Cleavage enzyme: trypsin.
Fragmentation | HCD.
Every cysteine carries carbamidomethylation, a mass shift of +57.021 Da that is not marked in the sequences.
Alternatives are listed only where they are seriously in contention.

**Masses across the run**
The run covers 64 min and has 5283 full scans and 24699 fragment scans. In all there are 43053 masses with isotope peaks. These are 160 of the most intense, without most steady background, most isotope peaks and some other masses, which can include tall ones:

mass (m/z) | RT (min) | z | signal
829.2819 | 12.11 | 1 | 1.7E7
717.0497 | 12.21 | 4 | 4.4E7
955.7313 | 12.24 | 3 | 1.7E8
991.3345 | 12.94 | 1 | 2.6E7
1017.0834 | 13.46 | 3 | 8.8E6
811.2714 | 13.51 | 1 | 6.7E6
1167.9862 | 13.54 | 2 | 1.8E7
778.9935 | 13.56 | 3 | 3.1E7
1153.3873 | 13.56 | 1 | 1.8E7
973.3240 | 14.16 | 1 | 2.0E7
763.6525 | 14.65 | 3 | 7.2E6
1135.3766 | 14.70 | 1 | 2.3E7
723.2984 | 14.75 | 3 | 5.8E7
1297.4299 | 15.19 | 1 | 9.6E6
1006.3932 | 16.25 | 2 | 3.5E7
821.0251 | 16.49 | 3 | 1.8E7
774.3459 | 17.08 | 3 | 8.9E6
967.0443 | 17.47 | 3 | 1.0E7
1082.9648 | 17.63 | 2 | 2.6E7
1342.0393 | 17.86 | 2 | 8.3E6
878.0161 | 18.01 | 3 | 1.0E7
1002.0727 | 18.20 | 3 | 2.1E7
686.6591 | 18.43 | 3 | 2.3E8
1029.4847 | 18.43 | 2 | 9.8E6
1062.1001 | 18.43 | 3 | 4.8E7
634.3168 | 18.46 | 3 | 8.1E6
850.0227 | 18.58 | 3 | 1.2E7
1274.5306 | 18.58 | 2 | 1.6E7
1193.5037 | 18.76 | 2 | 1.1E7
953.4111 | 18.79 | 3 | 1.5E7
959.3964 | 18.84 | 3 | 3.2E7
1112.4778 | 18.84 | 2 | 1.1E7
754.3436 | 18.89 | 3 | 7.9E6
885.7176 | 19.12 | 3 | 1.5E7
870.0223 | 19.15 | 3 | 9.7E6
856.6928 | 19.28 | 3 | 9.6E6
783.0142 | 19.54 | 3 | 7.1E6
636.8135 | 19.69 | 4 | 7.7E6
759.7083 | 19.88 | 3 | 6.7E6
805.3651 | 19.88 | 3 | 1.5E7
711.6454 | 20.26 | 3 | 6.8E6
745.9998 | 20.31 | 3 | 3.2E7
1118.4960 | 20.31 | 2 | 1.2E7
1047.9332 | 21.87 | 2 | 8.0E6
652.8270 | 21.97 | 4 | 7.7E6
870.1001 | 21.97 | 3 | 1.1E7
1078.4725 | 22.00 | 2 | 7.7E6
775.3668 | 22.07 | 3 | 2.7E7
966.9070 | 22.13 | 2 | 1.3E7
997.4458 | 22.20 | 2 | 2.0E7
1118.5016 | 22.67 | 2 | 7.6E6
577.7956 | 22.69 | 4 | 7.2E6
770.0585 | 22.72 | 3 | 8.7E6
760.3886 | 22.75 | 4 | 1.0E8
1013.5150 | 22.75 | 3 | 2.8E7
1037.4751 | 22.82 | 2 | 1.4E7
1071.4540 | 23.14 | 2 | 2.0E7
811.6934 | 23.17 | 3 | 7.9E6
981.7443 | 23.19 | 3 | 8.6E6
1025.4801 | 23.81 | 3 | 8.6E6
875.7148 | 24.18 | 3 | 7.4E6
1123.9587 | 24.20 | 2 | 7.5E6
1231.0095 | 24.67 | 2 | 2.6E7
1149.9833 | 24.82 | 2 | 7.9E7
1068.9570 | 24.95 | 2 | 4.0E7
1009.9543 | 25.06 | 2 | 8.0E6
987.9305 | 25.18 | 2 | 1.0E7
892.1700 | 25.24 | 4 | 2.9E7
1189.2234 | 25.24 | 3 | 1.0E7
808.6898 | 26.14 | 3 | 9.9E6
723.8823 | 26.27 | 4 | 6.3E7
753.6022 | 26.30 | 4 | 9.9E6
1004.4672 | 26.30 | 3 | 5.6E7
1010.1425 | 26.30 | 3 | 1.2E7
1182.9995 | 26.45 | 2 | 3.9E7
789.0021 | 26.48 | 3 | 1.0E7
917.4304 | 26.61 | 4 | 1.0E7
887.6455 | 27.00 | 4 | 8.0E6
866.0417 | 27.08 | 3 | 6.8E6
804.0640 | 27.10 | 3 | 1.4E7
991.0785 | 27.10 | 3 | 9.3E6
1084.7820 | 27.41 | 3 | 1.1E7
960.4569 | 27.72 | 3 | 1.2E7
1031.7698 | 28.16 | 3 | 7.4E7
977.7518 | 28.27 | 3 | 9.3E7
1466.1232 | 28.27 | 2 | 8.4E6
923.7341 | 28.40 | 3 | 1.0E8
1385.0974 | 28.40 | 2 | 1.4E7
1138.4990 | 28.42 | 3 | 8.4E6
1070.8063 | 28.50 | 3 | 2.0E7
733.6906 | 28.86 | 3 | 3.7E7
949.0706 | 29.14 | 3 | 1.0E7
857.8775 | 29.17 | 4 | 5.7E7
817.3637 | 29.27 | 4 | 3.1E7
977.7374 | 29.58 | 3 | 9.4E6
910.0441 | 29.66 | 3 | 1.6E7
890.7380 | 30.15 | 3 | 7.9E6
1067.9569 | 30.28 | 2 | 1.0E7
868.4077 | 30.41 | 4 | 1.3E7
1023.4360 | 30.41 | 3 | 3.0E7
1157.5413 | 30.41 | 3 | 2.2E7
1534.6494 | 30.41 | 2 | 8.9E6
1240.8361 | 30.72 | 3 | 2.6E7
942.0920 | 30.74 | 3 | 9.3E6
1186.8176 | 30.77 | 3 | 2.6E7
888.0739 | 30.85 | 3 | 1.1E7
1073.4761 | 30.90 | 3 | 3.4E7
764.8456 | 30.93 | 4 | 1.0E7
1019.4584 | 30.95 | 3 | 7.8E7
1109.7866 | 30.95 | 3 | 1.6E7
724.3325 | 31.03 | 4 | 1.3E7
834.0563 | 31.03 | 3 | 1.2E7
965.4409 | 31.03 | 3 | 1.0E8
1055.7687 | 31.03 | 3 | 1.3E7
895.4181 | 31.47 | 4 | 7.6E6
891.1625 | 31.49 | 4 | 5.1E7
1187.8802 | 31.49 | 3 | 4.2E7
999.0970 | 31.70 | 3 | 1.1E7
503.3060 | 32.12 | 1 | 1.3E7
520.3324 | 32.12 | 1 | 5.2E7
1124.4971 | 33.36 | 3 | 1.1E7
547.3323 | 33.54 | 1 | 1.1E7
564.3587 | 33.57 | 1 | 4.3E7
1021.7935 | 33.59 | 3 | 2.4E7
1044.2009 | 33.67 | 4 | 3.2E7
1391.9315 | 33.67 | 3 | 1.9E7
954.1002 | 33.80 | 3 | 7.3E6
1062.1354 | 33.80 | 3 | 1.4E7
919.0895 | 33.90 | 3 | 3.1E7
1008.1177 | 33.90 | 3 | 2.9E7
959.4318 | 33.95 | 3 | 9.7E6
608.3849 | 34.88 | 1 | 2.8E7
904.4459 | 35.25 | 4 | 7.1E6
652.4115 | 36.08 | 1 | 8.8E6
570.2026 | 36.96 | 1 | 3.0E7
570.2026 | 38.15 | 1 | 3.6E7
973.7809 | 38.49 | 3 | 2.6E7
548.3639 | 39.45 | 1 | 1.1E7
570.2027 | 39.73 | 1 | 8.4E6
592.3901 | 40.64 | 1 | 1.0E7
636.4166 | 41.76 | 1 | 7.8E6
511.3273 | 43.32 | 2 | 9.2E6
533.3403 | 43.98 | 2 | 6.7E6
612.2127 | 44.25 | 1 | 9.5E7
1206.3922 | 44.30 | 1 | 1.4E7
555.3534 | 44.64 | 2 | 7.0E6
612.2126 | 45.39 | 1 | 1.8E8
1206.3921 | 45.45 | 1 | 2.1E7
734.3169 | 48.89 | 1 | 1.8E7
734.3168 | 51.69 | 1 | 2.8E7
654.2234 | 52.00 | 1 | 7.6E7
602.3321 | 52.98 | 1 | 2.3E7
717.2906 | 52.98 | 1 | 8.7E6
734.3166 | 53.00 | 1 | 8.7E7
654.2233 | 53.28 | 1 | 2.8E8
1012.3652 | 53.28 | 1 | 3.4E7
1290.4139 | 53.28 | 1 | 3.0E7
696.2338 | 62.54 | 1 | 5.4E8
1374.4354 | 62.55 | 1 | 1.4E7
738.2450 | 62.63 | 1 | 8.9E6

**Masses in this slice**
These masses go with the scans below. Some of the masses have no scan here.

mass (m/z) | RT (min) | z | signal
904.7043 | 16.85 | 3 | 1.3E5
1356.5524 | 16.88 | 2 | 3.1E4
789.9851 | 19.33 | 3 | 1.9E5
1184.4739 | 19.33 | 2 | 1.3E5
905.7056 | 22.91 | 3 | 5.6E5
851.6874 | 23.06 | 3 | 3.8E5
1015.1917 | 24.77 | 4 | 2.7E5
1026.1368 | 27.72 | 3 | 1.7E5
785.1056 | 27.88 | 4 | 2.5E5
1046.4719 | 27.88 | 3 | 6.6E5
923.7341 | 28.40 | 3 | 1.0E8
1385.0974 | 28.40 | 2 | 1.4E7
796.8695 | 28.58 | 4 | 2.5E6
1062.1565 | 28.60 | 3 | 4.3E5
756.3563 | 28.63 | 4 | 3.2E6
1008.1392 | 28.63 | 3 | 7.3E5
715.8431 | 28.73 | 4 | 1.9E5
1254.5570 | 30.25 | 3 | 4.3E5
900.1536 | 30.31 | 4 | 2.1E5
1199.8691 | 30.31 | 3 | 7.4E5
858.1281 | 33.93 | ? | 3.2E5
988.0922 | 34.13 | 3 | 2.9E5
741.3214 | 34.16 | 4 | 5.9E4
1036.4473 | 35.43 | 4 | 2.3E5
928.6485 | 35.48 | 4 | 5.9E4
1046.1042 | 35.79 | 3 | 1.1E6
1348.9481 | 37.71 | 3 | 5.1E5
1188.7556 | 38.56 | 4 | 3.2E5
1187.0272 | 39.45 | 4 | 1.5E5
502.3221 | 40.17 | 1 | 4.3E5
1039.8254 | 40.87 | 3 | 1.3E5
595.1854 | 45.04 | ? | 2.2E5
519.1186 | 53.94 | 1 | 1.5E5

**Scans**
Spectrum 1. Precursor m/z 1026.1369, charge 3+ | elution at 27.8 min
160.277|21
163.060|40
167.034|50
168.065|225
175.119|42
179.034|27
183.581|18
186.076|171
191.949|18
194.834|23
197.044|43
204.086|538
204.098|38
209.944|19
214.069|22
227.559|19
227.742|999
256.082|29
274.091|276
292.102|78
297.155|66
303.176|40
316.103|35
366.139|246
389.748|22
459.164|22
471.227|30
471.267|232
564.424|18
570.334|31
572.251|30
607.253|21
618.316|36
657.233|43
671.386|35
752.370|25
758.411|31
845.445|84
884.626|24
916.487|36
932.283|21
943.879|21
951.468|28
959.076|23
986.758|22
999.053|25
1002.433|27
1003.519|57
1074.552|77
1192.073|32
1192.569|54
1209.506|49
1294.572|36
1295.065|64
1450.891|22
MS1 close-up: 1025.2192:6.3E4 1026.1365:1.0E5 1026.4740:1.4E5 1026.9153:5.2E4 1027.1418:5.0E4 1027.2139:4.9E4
Likeliest peptide: AGCSTITDSSSAASTSSSSSAVASASSTVPAGAR, fairly high, 90%
Assigned peaks:
  175.119 y1
  303.176 y3
  459.164 b5-H2O
  471.267 y5
  570.334 y6
  572.251 b6-H2O
  671.386 y7
  758.411 y8
  845.445 y9
  916.487 y10
  1003.519 y11
  1074.552 y12
  1209.506 b13

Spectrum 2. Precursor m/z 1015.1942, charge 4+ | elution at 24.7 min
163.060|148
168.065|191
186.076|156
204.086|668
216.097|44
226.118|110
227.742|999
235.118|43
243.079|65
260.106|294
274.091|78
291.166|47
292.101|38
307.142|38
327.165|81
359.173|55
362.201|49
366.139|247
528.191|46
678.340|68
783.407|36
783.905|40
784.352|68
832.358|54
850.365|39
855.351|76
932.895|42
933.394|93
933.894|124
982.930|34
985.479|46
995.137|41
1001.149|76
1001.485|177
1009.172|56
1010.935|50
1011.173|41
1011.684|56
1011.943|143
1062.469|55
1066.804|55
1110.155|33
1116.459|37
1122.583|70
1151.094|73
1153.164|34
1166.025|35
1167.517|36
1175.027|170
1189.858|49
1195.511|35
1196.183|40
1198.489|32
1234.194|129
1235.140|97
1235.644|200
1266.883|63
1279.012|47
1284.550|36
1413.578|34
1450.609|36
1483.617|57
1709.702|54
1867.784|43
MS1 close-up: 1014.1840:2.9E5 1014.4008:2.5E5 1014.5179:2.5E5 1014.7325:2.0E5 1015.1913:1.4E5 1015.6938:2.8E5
Likeliest peptide: MQVDQEEPHTEEQQPQTPAENKAESEEMETSQAGSK, fairly high, 90%
Assigned peaks:
  216.097 internal AGS
  243.079 b2-NH3
  260.106 b2
  291.166 y3
  327.165 internal PQT
  359.173 b3
  362.201 y4
  678.340 y7
  855.351 b14^2+
  1010.935 precursor-NH3^4+
  1011.943 y19^2+
  1062.469 y20^2+
  1066.804 y29^3+
  1166.025 y22-H2O^2+
  1175.027 y22^2+
  1195.511 b10
  1266.883 y34^3+
  1483.617 y14
  1709.702 b14

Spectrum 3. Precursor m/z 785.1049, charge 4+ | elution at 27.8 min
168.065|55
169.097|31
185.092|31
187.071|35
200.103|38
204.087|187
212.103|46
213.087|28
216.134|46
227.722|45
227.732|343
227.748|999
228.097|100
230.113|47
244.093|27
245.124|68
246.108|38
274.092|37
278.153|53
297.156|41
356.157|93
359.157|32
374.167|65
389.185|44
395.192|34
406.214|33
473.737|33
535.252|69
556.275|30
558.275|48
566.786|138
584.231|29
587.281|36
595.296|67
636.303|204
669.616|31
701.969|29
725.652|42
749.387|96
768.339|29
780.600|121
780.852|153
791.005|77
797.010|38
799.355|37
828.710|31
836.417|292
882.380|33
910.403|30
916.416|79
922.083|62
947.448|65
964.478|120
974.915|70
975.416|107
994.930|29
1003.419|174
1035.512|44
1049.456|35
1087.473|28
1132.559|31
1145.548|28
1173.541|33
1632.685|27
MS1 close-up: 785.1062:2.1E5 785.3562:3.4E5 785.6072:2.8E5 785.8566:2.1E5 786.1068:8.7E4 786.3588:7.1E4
Likeliest peptide: SGTQPSSCSSEVSKPDGAGEGPAQSLTEQMK, fairly high, 90%
Assigned peaks:
  169.097 internal PA
  185.092 internal PS
  187.071 internal GE
  200.103 internal AQ
  212.103 internal TQ-H2O
  213.087 internal PD
  216.134 internal SK
  228.097 b3-H2O
  230.113 internal TQ
  244.093 internal DGA
  246.108 b3
  278.153 y2
  297.156 internal PAQ
  356.157 b4-H2O
  359.157 internal TEQ
  374.167 b4
  389.185 y3-NH3
  406.214 y3
  473.737 y8-H2O^2+
  535.252 y4
  558.275 y10-NH3^2+
  566.786 y10^2+
  595.296 y11^2+
  636.303 y5
  749.387 y6
  780.600 precursor-H2O^4+
  780.852 precursor-NH3^4+
  836.417 y7
  910.403 b19^2+
  922.083 y27^3+
  947.448 y8-NH3
  964.478 y8
  974.915 b20^2+
  975.416 b20^2+ 13C
  1003.419 b21^2+
  1035.512 y9
  1087.473 b23^2+
  1132.559 y10

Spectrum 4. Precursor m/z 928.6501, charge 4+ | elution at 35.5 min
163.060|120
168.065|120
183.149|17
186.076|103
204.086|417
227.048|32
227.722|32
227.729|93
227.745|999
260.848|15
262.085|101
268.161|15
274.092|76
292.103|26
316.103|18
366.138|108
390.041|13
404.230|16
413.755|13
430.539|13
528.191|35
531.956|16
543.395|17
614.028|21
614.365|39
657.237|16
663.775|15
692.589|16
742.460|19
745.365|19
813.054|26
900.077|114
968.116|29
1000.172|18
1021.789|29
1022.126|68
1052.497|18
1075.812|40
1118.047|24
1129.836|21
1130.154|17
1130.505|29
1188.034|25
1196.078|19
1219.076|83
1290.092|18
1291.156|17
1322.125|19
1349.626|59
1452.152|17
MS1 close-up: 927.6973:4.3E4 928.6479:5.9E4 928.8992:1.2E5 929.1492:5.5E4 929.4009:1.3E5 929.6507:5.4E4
Likeliest peptide: TCPLDEFQCNNTLCKPLAWK plus an N-glycan near 1216 Da; its composition is open, fairly high, 90%
Assigned peaks:
  168.065 HexNAc-2H2O
  186.076 HexNAc-H2O
  204.086 HexNAc
  262.085 b2
  366.138 HexHexNAc
  404.230 y3
  528.191 Hex2HexNAc
  614.365 y5
  742.460 y6
  745.365 y18^3+
  900.077 Y1^3+
  1021.789 Y3^3+
  1022.126 Y3^3+ 13C
  1075.812 Y4^3+
  1129.836 Y5^3+
  1349.626 Y1^2+

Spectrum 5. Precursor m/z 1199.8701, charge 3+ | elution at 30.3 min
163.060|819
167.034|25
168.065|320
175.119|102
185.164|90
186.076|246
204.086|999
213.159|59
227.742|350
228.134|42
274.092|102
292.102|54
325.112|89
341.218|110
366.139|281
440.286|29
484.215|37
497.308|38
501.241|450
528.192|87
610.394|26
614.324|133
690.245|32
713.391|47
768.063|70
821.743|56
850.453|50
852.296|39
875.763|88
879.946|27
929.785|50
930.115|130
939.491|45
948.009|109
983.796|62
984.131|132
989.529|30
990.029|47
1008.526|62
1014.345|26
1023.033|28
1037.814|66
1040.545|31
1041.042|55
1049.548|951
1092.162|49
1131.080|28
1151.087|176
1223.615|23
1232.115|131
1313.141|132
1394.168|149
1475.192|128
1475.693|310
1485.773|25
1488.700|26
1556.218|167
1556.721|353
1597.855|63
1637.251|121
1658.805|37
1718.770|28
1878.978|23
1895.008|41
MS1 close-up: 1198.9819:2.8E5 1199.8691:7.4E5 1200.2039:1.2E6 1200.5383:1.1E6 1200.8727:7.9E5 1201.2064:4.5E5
Likeliest peptide: LVQVGIYNGTHVIPNDR, glycosylated (about 1703 Da of glycan, composition uncertain), fairly high, 90%
Assigned peaks:
  168.065 HexNAc-2H2O
  175.119 y1
  185.164 a2
  186.076 HexNAc-H2O
  204.086 HexNAc
  213.159 b2
  228.134 internal VQ
  341.218 b3
  366.139 HexHexNAc
  440.286 b4
  484.215 y4-NH3
  497.308 b5
  501.241 y4
  528.192 Hex2HexNAc
  610.394 b6
  614.324 y5
  713.391 y6
  821.743 Y3^3+
  850.453 y7
  875.763 Y4^3+
  929.785 Y5^3+
  930.115 Y5^3+ 13C
  948.009 Y0^2+
  1008.526 y9
  1049.548 Y1^2+
  1151.087 Y2^2+
  1232.115 Y3^2+
  1313.141 Y4^2+
  1394.168 Y5^2+
  1895.008 Y0

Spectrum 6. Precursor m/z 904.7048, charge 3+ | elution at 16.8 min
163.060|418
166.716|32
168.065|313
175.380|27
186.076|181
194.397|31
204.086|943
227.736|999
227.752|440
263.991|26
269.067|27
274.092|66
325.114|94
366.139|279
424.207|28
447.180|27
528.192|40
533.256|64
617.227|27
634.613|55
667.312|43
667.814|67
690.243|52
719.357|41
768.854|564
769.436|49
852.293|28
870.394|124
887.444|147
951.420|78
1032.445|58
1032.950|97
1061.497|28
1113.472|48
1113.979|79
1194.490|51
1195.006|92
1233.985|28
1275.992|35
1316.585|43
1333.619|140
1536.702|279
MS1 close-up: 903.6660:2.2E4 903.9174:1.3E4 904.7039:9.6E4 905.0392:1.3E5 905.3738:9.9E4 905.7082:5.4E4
Likeliest peptide: TGN(HexNAc2Hex6)SSPASVEQEK, fairly high, 90%
Assigned peaks:
  168.065 HexNAc-2H2O
  186.076 HexNAc-H2O
  204.086 HexNAc
  366.139 HexHexNAc
  447.180 b5
  528.192 Hex2HexNAc
  533.256 y4
  634.613 Y3^3+
  667.312 Y0^2+
  667.814 Y0^2+ 13C
  719.357 y6
  768.854 Y1^2+
  870.394 Y2^2+
  887.444 y8
  951.420 Y3^2+
  1032.445 Y4^2+
  1032.950 Y4^2+ 13C
  1061.497 y10
  1113.472 Y5^2+
  1113.979 Y5^2+ 13C
  1333.619 Y0
  1536.702 Y1

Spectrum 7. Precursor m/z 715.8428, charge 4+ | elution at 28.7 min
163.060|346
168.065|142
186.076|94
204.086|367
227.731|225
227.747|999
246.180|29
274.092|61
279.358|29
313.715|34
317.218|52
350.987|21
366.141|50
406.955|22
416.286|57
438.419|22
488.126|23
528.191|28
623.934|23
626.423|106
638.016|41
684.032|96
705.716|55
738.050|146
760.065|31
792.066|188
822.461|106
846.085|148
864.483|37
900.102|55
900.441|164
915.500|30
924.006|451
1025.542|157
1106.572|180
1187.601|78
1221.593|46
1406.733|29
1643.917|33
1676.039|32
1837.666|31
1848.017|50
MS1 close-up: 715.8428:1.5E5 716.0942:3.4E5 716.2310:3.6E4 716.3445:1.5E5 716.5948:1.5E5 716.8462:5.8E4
Likeliest peptide: KFHVN(HexNAc2Hex5)YTQPLVAVK, fairly high, 90%
Assigned peaks:
  168.065 HexNAc-2H2O
  186.076 HexNAc-H2O
  204.086 HexNAc
  246.180 y2
  313.715 y6^2+
  317.218 y3
  366.141 HexHexNAc
  416.286 y4
  528.191 Hex2HexNAc
  626.423 y6
  684.032 Y2^3+
  738.050 Y3^3+
  792.066 Y4^3+
  822.461 Y0^2+
  846.085 Y5^3+
  924.006 Y1^2+
  1025.542 Y2^2+
  1106.572 Y3^2+
  1187.601 Y4^2+
  1643.917 Y0

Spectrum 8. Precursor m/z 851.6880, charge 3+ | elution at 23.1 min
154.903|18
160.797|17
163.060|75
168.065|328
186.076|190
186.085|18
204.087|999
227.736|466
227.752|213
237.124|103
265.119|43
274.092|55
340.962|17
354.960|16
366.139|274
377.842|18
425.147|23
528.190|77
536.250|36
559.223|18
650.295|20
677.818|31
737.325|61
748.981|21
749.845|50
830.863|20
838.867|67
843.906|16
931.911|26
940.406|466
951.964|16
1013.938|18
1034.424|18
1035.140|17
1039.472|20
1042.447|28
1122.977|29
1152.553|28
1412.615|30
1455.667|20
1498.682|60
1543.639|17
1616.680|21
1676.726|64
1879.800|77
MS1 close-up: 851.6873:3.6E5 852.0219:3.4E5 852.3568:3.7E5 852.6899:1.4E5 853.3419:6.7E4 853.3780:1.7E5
Likeliest peptide: TYCSSELVSNCTQK carrying about 876 Da of N-glycan of unsettled composition, fairly high, 90%
Assigned peaks:
  168.065 HexNAc-2H2O
  186.076 HexNAc-H2O
  204.087 HexNAc
  237.124 a2
  265.119 b2
  366.139 HexHexNAc
  425.147 b3
  528.190 Hex2HexNAc
  536.250 y4
  650.295 y5
  737.325 y6
  748.981 Y3^3+
  838.867 Y0^2+
  940.406 b8
  1122.977 Y3^2+
  1412.615 y12
  1676.726 Y0
  1879.800 Y1

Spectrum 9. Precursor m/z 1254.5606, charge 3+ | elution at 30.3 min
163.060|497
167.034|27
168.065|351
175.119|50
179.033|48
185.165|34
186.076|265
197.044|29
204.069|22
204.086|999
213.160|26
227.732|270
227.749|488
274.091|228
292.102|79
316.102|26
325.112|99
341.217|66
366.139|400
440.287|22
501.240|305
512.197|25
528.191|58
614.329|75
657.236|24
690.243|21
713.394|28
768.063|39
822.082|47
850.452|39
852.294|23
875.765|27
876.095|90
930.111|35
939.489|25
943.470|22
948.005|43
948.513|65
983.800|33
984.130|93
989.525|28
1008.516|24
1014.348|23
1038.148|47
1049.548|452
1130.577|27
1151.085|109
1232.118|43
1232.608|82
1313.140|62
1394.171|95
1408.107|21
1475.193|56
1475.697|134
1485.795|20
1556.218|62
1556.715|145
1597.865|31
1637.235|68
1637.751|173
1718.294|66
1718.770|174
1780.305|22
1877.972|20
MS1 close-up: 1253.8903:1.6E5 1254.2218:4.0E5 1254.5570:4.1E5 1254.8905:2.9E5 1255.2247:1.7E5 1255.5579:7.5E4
Likeliest peptide: LVQVGIYNGTHVIPNDR plus an N-glycan near 1867 Da; its composition is open, fairly high, 90%
Assigned peaks:
  168.065 HexNAc-2H2O
  175.119 y1
  185.165 a2
  186.076 HexNAc-H2O
  204.086 HexNAc
  213.160 b2
  341.217 b3
  366.139 HexHexNAc
  440.287 b4
  501.240 y4
  528.191 Hex2HexNAc
  614.329 y5
  713.394 y6
  850.452 y7
  875.765 Y4^3+
  948.005 Y0^2+
  948.513 Y0^2+ 13C
  1008.516 y9
  1049.548 Y1^2+
  1151.085 Y2^2+
  1232.118 Y3^2+
  1313.140 Y4^2+
  1394.171 Y5^2+

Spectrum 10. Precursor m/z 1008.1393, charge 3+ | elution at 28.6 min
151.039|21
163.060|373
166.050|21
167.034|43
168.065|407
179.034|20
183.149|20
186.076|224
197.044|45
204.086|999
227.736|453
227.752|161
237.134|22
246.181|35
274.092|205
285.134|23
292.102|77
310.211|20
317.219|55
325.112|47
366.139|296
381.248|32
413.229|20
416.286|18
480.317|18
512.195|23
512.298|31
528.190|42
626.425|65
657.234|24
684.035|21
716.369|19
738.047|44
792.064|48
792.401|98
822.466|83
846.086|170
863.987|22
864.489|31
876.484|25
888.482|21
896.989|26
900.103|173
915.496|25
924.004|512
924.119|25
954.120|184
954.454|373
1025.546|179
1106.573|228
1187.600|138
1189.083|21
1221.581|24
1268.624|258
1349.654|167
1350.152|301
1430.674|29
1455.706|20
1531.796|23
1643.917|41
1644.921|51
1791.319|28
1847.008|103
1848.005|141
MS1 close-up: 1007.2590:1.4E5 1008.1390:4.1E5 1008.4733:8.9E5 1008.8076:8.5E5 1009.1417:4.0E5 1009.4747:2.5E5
Likeliest peptide: KFHVNYTQPLVAVK, glycosylated (about 1378 Da of glycan, composition uncertain), fairly high, 90%
Assigned peaks:
  168.065 HexNAc-2H2O
  186.076 HexNAc-H2O
  204.086 HexNAc
  237.134 internal HV
  246.181 y2
  285.134 internal FH
  310.211 internal PLV
  317.219 y3
  366.139 HexHexNAc
  381.248 internal PLVA
  413.229 b3
  416.286 y4
  480.317 internal PLVAV
  512.298 b4
  528.190 Hex2HexNAc
  626.425 y6
  684.035 Y2^3+
  738.047 Y3^3+
  792.064 Y4^3+
  792.401 Y4^3+ 13C
  822.466 Y0^2+
  846.086 Y5^3+
  924.004 Y1^2+
  1025.546 Y2^2+
  1106.573 Y3^2+
  1187.600 Y4^2+
  1268.624 Y5^2+
  1643.917 Y0
  1644.921 Y0 13C
  1847.008 Y1
  1848.005 Y1 13C

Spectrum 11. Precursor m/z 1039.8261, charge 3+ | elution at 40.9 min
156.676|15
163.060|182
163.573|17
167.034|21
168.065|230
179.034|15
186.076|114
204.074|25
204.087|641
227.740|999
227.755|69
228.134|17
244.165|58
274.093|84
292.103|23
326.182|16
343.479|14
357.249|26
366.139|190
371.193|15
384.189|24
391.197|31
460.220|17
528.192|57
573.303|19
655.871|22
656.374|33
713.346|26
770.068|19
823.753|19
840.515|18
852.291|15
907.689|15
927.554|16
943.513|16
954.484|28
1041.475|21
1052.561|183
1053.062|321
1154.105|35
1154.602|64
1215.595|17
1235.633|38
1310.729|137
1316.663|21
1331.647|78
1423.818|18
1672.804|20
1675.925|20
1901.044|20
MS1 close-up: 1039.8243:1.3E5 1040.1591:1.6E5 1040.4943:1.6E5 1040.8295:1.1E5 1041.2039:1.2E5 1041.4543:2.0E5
Likeliest peptide: LNYSLPTGQSIEIQLPK, glycosylated (about 1216 Da of glycan, composition uncertain), fairly high, 90%
Assigned peaks:
  168.065 HexNAc-2H2O
  186.076 HexNAc-H2O
  204.087 HexNAc
  228.134 b2
  244.165 y2
  357.249 y3
  366.139 HexHexNAc
  371.193 internal EIQ
  384.189 internal PTGQ
  391.197 b3
  460.220 b4-H2O
  528.192 Hex2HexNAc
  573.303 b5-H2O
  655.871 y12^2+
  656.374 y12^2+ 13C
  823.753 Y3^3+
  840.515 y7
  927.554 y8
  1052.561 Y1^2+
  1053.062 Y1^2+ 13C
  1154.105 Y2^2+
  1154.602 Y2^2+ 13C
  1310.729 y12
  1423.818 y13
  1901.044 Y0

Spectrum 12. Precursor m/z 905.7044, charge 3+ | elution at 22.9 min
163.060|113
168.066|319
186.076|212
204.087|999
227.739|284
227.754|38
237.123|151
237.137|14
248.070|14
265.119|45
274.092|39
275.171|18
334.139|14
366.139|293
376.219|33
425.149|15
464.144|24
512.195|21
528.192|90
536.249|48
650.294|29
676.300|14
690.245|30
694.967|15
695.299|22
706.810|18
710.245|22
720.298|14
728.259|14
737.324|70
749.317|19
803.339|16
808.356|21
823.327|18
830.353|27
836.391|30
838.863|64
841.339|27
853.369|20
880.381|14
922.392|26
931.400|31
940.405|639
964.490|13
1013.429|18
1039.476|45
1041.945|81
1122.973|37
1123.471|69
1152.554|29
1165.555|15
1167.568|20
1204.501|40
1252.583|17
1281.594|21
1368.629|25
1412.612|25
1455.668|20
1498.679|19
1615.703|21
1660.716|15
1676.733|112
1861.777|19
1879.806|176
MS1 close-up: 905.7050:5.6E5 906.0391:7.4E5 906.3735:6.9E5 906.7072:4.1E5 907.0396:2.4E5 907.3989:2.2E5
Likeliest peptide: TYCSSELVSN(HexNAc2Hex3Fuc1)CTQK, fairly high, 90%
Assigned peaks:
  168.066 HexNAc-2H2O
  186.076 HexNAc-H2O
  204.087 HexNAc
  237.123 a2
  248.070 internal CS
  265.119 b2
  275.171 y2
  366.139 HexHexNAc
  376.219 y3
  425.149 b3
  464.144 internal CSSE
  512.195 HexHexNAcFuc
  528.192 Hex2HexNAc
  536.249 y4
  650.294 y5
  694.967 Y2^3+
  695.299 Y2^3+ 13C
  706.810 y12^2+
  710.245 b6-H2O
  720.298 y6-NH3
  728.259 b6
  737.324 y6
  823.327 b7-H2O
  836.391 y7
  838.863 Y0^2+
  841.339 b7
  922.392 b8-H2O
  940.405 b8
  1013.429 Y1+Fuc^2+
  1041.945 Y2^2+
  1122.973 Y3^2+
  1123.471 b10-H2O
  1165.555 y10
  1252.583 y11
  1412.612 y12
  1676.733 Y0
  1879.806 Y1

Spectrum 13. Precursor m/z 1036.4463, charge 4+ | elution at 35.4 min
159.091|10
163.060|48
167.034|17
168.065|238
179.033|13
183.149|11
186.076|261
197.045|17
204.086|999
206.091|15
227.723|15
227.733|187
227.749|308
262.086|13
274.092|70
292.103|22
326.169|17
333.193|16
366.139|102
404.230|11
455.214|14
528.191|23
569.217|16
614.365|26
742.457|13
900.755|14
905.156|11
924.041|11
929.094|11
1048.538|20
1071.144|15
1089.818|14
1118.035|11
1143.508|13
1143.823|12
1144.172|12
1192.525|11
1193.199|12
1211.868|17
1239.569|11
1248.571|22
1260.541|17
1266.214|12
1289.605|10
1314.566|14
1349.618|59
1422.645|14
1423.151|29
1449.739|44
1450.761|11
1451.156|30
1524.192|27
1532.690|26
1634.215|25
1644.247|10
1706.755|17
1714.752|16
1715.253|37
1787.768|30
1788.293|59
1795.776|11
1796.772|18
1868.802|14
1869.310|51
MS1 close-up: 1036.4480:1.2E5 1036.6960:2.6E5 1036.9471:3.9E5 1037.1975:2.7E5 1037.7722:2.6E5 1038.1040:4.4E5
Likeliest peptide: TCPLDEFQCNNTLCKPLAWK carrying about 1648 Da of N-glycan of unsettled composition, fairly high, 90%
Assigned peaks:
  159.091 imm W
  168.065 HexNAc-2H2O
  186.076 HexNAc-H2O
  204.086 HexNAc
  262.086 b2
  326.169 internal PLD
  333.193 y2
  366.139 HexHexNAc
  404.230 y3
  455.214 internal PLDE
  528.191 Hex2HexNAc
  614.365 y5
  742.457 y6
  1349.618 Y1^2+
  1422.645 Y1+Fuc^2+
  1423.151 Y1+Fuc^2+ 13C
  1451.156 Y2^2+
  1524.192 Y2+Fuc^2+

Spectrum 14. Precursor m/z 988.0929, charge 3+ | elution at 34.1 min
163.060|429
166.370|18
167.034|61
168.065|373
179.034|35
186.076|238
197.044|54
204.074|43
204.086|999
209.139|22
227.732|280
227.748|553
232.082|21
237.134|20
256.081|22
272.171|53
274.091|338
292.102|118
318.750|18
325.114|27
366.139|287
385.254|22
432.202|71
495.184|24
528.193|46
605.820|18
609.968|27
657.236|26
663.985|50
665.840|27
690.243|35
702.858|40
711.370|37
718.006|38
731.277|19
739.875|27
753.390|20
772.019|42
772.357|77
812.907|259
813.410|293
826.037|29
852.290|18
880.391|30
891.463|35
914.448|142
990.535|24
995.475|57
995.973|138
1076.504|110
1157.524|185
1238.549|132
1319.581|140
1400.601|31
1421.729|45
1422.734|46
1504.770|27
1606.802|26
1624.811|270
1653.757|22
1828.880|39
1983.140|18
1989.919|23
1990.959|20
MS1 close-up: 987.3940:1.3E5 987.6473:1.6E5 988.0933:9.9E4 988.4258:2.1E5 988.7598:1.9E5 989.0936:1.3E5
Likeliest peptide: FFHVNSSAFLPR plus an N-glycan near 1541 Da; its composition is open, fairly high, 90%
Assigned peaks:
  168.065 HexNAc-2H2O
  186.076 HexNAc-H2O
  204.086 HexNAc
  209.139 internal HV-CO
  237.134 internal HV
  272.171 y2
  366.139 HexHexNAc
  385.254 y3
  432.202 b3
  528.193 Hex2HexNAc
  609.968 Y2^3+
  663.985 Y3^3+
  711.370 Y0^2+
  718.006 Y4^3+
  772.019 Y5^3+
  772.357 Y5^3+ 13C
  812.907 Y1^2+
  813.410 Y1^2+ 13C
  891.463 y8
  914.448 Y2^2+
  990.535 y9
  995.475 Y3^2+
  1076.504 Y4^2+
  1157.524 Y5^2+
  1421.729 Y0
  1422.734 Y0 13C
  1624.811 Y1

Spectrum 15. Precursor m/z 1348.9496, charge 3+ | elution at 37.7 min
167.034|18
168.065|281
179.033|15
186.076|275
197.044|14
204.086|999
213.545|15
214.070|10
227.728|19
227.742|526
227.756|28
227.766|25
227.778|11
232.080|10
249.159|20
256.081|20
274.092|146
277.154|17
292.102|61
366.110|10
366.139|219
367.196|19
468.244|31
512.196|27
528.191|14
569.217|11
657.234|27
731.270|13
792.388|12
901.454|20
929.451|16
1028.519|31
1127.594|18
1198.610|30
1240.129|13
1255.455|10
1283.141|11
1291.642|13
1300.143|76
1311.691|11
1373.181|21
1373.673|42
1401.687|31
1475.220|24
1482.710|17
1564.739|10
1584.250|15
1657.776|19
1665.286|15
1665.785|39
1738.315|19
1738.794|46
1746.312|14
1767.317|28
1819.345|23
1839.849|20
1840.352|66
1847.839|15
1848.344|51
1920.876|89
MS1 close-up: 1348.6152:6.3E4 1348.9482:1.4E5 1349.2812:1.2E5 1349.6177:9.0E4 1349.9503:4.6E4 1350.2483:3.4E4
Likeliest peptide: YIITWDHVVALSNESTVTGYK, glycosylated (about 1648 Da of glycan, composition uncertain), taking the precursor as the M+1 isotope peak, fairly high, 90%
Assigned peaks:
  168.065 HexNAc-2H2O
  186.076 HexNAc-H2O
  204.086 HexNAc
  249.159 a2
  277.154 b2
  366.139 HexHexNAc
  367.196 y3
  468.244 y4
  512.196 HexHexNAcFuc
  528.191 Hex2HexNAc
  792.388 b6
  901.454 a7
  929.451 b7
  1028.519 b8
  1127.594 b9
  1198.610 b10
  1300.143 Y1^2+
  1311.691 b11
  1373.181 Y1+Fuc^2+
  1373.673 Y1+Fuc^2+ 13C
  1401.687 Y2^2+
  1482.710 Y3^2+

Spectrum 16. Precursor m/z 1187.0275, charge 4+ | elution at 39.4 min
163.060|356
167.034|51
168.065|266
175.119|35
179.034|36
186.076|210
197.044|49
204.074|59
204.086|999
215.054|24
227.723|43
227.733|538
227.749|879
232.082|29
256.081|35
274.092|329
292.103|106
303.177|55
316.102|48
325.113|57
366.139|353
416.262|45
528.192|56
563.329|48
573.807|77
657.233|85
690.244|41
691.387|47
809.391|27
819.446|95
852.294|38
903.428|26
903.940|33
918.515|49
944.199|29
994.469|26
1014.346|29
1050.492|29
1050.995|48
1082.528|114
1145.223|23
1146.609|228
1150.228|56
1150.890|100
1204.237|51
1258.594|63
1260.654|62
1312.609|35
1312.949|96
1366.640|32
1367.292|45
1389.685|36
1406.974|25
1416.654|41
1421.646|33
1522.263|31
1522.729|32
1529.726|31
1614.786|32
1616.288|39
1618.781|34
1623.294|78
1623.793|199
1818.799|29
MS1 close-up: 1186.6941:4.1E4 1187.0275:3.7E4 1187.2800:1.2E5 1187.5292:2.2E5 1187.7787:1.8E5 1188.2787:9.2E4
Likeliest peptide: not identified

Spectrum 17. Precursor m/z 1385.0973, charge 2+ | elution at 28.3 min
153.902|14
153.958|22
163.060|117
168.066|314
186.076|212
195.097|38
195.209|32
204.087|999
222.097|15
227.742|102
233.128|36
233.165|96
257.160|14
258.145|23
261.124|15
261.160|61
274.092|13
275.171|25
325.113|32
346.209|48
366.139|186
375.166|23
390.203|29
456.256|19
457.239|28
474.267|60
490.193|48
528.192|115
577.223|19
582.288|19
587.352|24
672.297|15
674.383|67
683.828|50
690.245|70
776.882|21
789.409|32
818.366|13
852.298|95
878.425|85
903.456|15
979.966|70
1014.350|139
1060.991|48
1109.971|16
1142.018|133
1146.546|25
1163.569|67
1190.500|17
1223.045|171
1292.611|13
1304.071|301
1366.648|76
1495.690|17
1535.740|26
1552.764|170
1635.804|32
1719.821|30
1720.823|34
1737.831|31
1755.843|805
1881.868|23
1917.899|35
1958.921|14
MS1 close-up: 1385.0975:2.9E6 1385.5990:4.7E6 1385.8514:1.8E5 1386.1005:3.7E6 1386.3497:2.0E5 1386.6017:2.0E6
Likeliest peptide: FLEPYN(HexNAc2Hex5)DSIQAQK, fairly high, 90%
Assigned peaks:
  168.066 HexNAc-2H2O
  186.076 HexNAc-H2O
  204.087 HexNAc
  233.128 internal PY-CO
  233.165 a2
  257.160 y2-H2O
  258.145 y2-NH3
  261.124 internal PY
  261.160 b2
  275.171 y2
  346.209 y3
  366.139 HexHexNAc
  375.166 internal PYN
  390.203 b3
  456.256 y4-H2O
  457.239 y4-NH3
  474.267 y4
  490.193 internal PYND
  528.192 Hex2HexNAc
  577.223 internal PYNDS
  582.288 y10^2+
  587.352 y5
  674.383 y6
  776.882 Y0^2+
  789.409 y7
  878.425 Y1^2+
  903.456 y8
  979.966 Y2^2+
  1060.991 Y3^2+
  1142.018 Y4^2+
  1146.546 y10-NH3
  1163.569 y10
  1223.045 Y5^2+
  1292.611 y11
  1552.764 Y0
  1755.843 Y1
  1958.921 Y2

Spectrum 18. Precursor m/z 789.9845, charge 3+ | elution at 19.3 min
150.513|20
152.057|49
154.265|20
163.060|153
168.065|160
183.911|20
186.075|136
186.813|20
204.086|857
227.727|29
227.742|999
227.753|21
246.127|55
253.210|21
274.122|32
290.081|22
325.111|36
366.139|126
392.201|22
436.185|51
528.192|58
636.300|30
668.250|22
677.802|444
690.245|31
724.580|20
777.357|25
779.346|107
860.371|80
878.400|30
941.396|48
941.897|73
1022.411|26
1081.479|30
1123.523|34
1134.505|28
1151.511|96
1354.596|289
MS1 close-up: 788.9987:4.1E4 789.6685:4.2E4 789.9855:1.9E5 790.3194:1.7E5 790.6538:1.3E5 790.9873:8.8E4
Likeliest peptide: CIN(HexNAc2Hex5)QSICEK, fairly high, 90%
Assigned peaks:
  168.065 HexNAc-2H2O
  186.075 HexNAc-H2O
  204.086 HexNAc
  246.127 a2
  274.122 b2
  290.081 internal CE
  366.139 HexHexNAc
  436.185 y3
  528.192 Hex2HexNAc
  636.300 y5
  677.802 Y1^2+
  779.346 Y2^2+
  860.371 Y3^2+
  878.400 y7
  941.396 Y4^2+
  941.897 Y4^2+ 13C
  1022.411 Y5^2+
  1151.511 Y0
  1354.596 Y1

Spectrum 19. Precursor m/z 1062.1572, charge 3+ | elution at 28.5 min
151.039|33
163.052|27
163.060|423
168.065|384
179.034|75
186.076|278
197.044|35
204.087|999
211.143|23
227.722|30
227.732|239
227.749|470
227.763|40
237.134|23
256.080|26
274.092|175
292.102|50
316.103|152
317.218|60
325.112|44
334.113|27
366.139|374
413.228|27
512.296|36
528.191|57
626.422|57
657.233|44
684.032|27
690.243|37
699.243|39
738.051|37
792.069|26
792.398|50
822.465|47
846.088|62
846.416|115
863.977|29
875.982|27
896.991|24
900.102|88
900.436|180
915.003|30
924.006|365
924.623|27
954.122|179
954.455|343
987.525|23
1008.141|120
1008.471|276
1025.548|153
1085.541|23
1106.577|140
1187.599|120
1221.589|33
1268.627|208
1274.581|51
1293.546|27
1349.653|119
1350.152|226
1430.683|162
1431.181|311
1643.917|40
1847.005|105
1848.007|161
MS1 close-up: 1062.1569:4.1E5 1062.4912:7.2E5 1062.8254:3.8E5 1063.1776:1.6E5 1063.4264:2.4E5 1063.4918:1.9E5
Likeliest peptide: KFHVNYTQPLVAVK plus an N-glycan near 1541 Da; its composition is open, fairly high, 90%
Assigned peaks:
  168.065 HexNAc-2H2O
  186.076 HexNAc-H2O
  204.087 HexNAc
  211.143 internal PL
  237.134 internal HV
  317.218 y3
  366.139 HexHexNAc
  413.228 b3
  512.296 b4
  528.191 Hex2HexNAc
  626.422 y6
  684.032 Y2^3+
  738.051 Y3^3+
  792.069 Y4^3+
  792.398 Y4^3+ 13C
  822.465 Y0^2+
  846.088 Y5^3+
  846.416 Y5^3+ 13C
  924.006 Y1^2+
  1025.548 Y2^2+
  1106.577 Y3^2+
  1187.599 Y4^2+
  1268.627 Y5^2+
  1643.917 Y0
  1847.005 Y1
  1848.007 Y1 13C

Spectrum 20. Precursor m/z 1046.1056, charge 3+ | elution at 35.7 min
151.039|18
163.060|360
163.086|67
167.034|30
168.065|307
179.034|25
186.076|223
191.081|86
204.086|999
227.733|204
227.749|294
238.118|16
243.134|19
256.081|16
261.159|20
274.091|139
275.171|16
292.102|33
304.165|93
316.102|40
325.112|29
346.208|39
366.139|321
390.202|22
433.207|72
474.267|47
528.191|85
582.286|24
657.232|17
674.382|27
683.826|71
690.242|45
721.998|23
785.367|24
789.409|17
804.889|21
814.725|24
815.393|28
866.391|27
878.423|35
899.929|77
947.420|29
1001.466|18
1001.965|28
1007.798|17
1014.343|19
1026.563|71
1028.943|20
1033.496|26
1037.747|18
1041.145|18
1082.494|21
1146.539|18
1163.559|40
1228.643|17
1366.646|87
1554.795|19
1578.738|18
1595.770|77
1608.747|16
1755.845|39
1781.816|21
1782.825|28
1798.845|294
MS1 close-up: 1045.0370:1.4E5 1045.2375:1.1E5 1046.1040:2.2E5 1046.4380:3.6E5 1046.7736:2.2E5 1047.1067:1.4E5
Likeliest peptide: unidentified

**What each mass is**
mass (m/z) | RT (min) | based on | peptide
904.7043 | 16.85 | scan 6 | TGN(HexNAc2Hex6)SSPASVEQEK
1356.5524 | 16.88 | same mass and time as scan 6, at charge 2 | TGN(HexNAc2Hex6)SSPASVEQEK
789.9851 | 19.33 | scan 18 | CIN(HexNAc2Hex5)QSICEK
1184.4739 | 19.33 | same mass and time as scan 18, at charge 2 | CIN(HexNAc2Hex5)QSICEK
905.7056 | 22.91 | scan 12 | TYCSSELVSN(HexNAc2Hex3Fuc1)CTQK
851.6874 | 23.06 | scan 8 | TYCSSELVSNCTQK carrying about 876 Da of N-glycan of unsettled composition
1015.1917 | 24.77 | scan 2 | MQVDQEEPHTEEQQPQTPAENKAESEEMETSQAGSK
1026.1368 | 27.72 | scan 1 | AGCSTITDSSSAASTSSSSSAVASASSTVPAGAR
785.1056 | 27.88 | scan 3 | SGTQPSSCSSEVSKPDGAGEGPAQSLTEQMK
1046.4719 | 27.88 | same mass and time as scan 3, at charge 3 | SGTQPSSCSSEVSKPDGAGEGPAQSLTEQMK
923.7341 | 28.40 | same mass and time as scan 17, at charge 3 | FLEPYN(HexNAc2Hex5)DSIQAQK
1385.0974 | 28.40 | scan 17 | FLEPYN(HexNAc2Hex5)DSIQAQK
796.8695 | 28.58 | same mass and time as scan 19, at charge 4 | KFHVNYTQPLVAVK with an N-glycan of about 1541 Da, composition not settled
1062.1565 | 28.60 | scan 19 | KFHVNYTQPLVAVK plus an N-glycan near 1541 Da; its composition is open
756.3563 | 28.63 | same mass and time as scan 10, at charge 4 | KFHVNYTQPLVAVK with an N-glycan of about 1378 Da, composition not settled
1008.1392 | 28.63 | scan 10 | KFHVNYTQPLVAVK with an N-glycan of about 1378 Da, composition not settled
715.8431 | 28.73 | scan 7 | KFHVN(HexNAc2Hex5)YTQPLVAVK
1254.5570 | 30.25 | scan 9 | LVQVGIYNGTHVIPNDR carrying about 1867 Da of N-glycan of unsettled composition
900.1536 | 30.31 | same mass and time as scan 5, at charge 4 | LVQVGIYNGTHVIPNDR plus an N-glycan near 1703 Da; its composition is open
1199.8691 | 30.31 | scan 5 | LVQVGIYNGTHVIPNDR with an N-glycan of about 1703 Da, composition not settled
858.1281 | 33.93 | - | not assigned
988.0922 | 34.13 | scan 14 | FFHVNSSAFLPR, glycosylated (about 1541 Da of glycan, composition uncertain)
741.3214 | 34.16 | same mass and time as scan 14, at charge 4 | FFHVNSSAFLPR, glycosylated (about 1541 Da of glycan, composition uncertain)
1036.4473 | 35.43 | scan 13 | TCPLDEFQCNNTLCKPLAWK with an N-glycan of about 1648 Da, composition not settled
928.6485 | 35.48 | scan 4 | TCPLDEFQCNNTLCKPLAWK with an N-glycan of about 1216 Da, composition not settled
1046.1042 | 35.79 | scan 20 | not assigned
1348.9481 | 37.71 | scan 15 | YIITWDHVVALSNESTVTGYK, glycosylated (about 1648 Da of glycan, composition uncertain), taking the precursor as the M+1 isotope peak
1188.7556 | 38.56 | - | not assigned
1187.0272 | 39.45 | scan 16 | not assigned
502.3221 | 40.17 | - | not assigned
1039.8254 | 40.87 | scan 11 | LNYSLPTGQSIEIQLPK with an N-glycan of about 1216 Da, composition not settled
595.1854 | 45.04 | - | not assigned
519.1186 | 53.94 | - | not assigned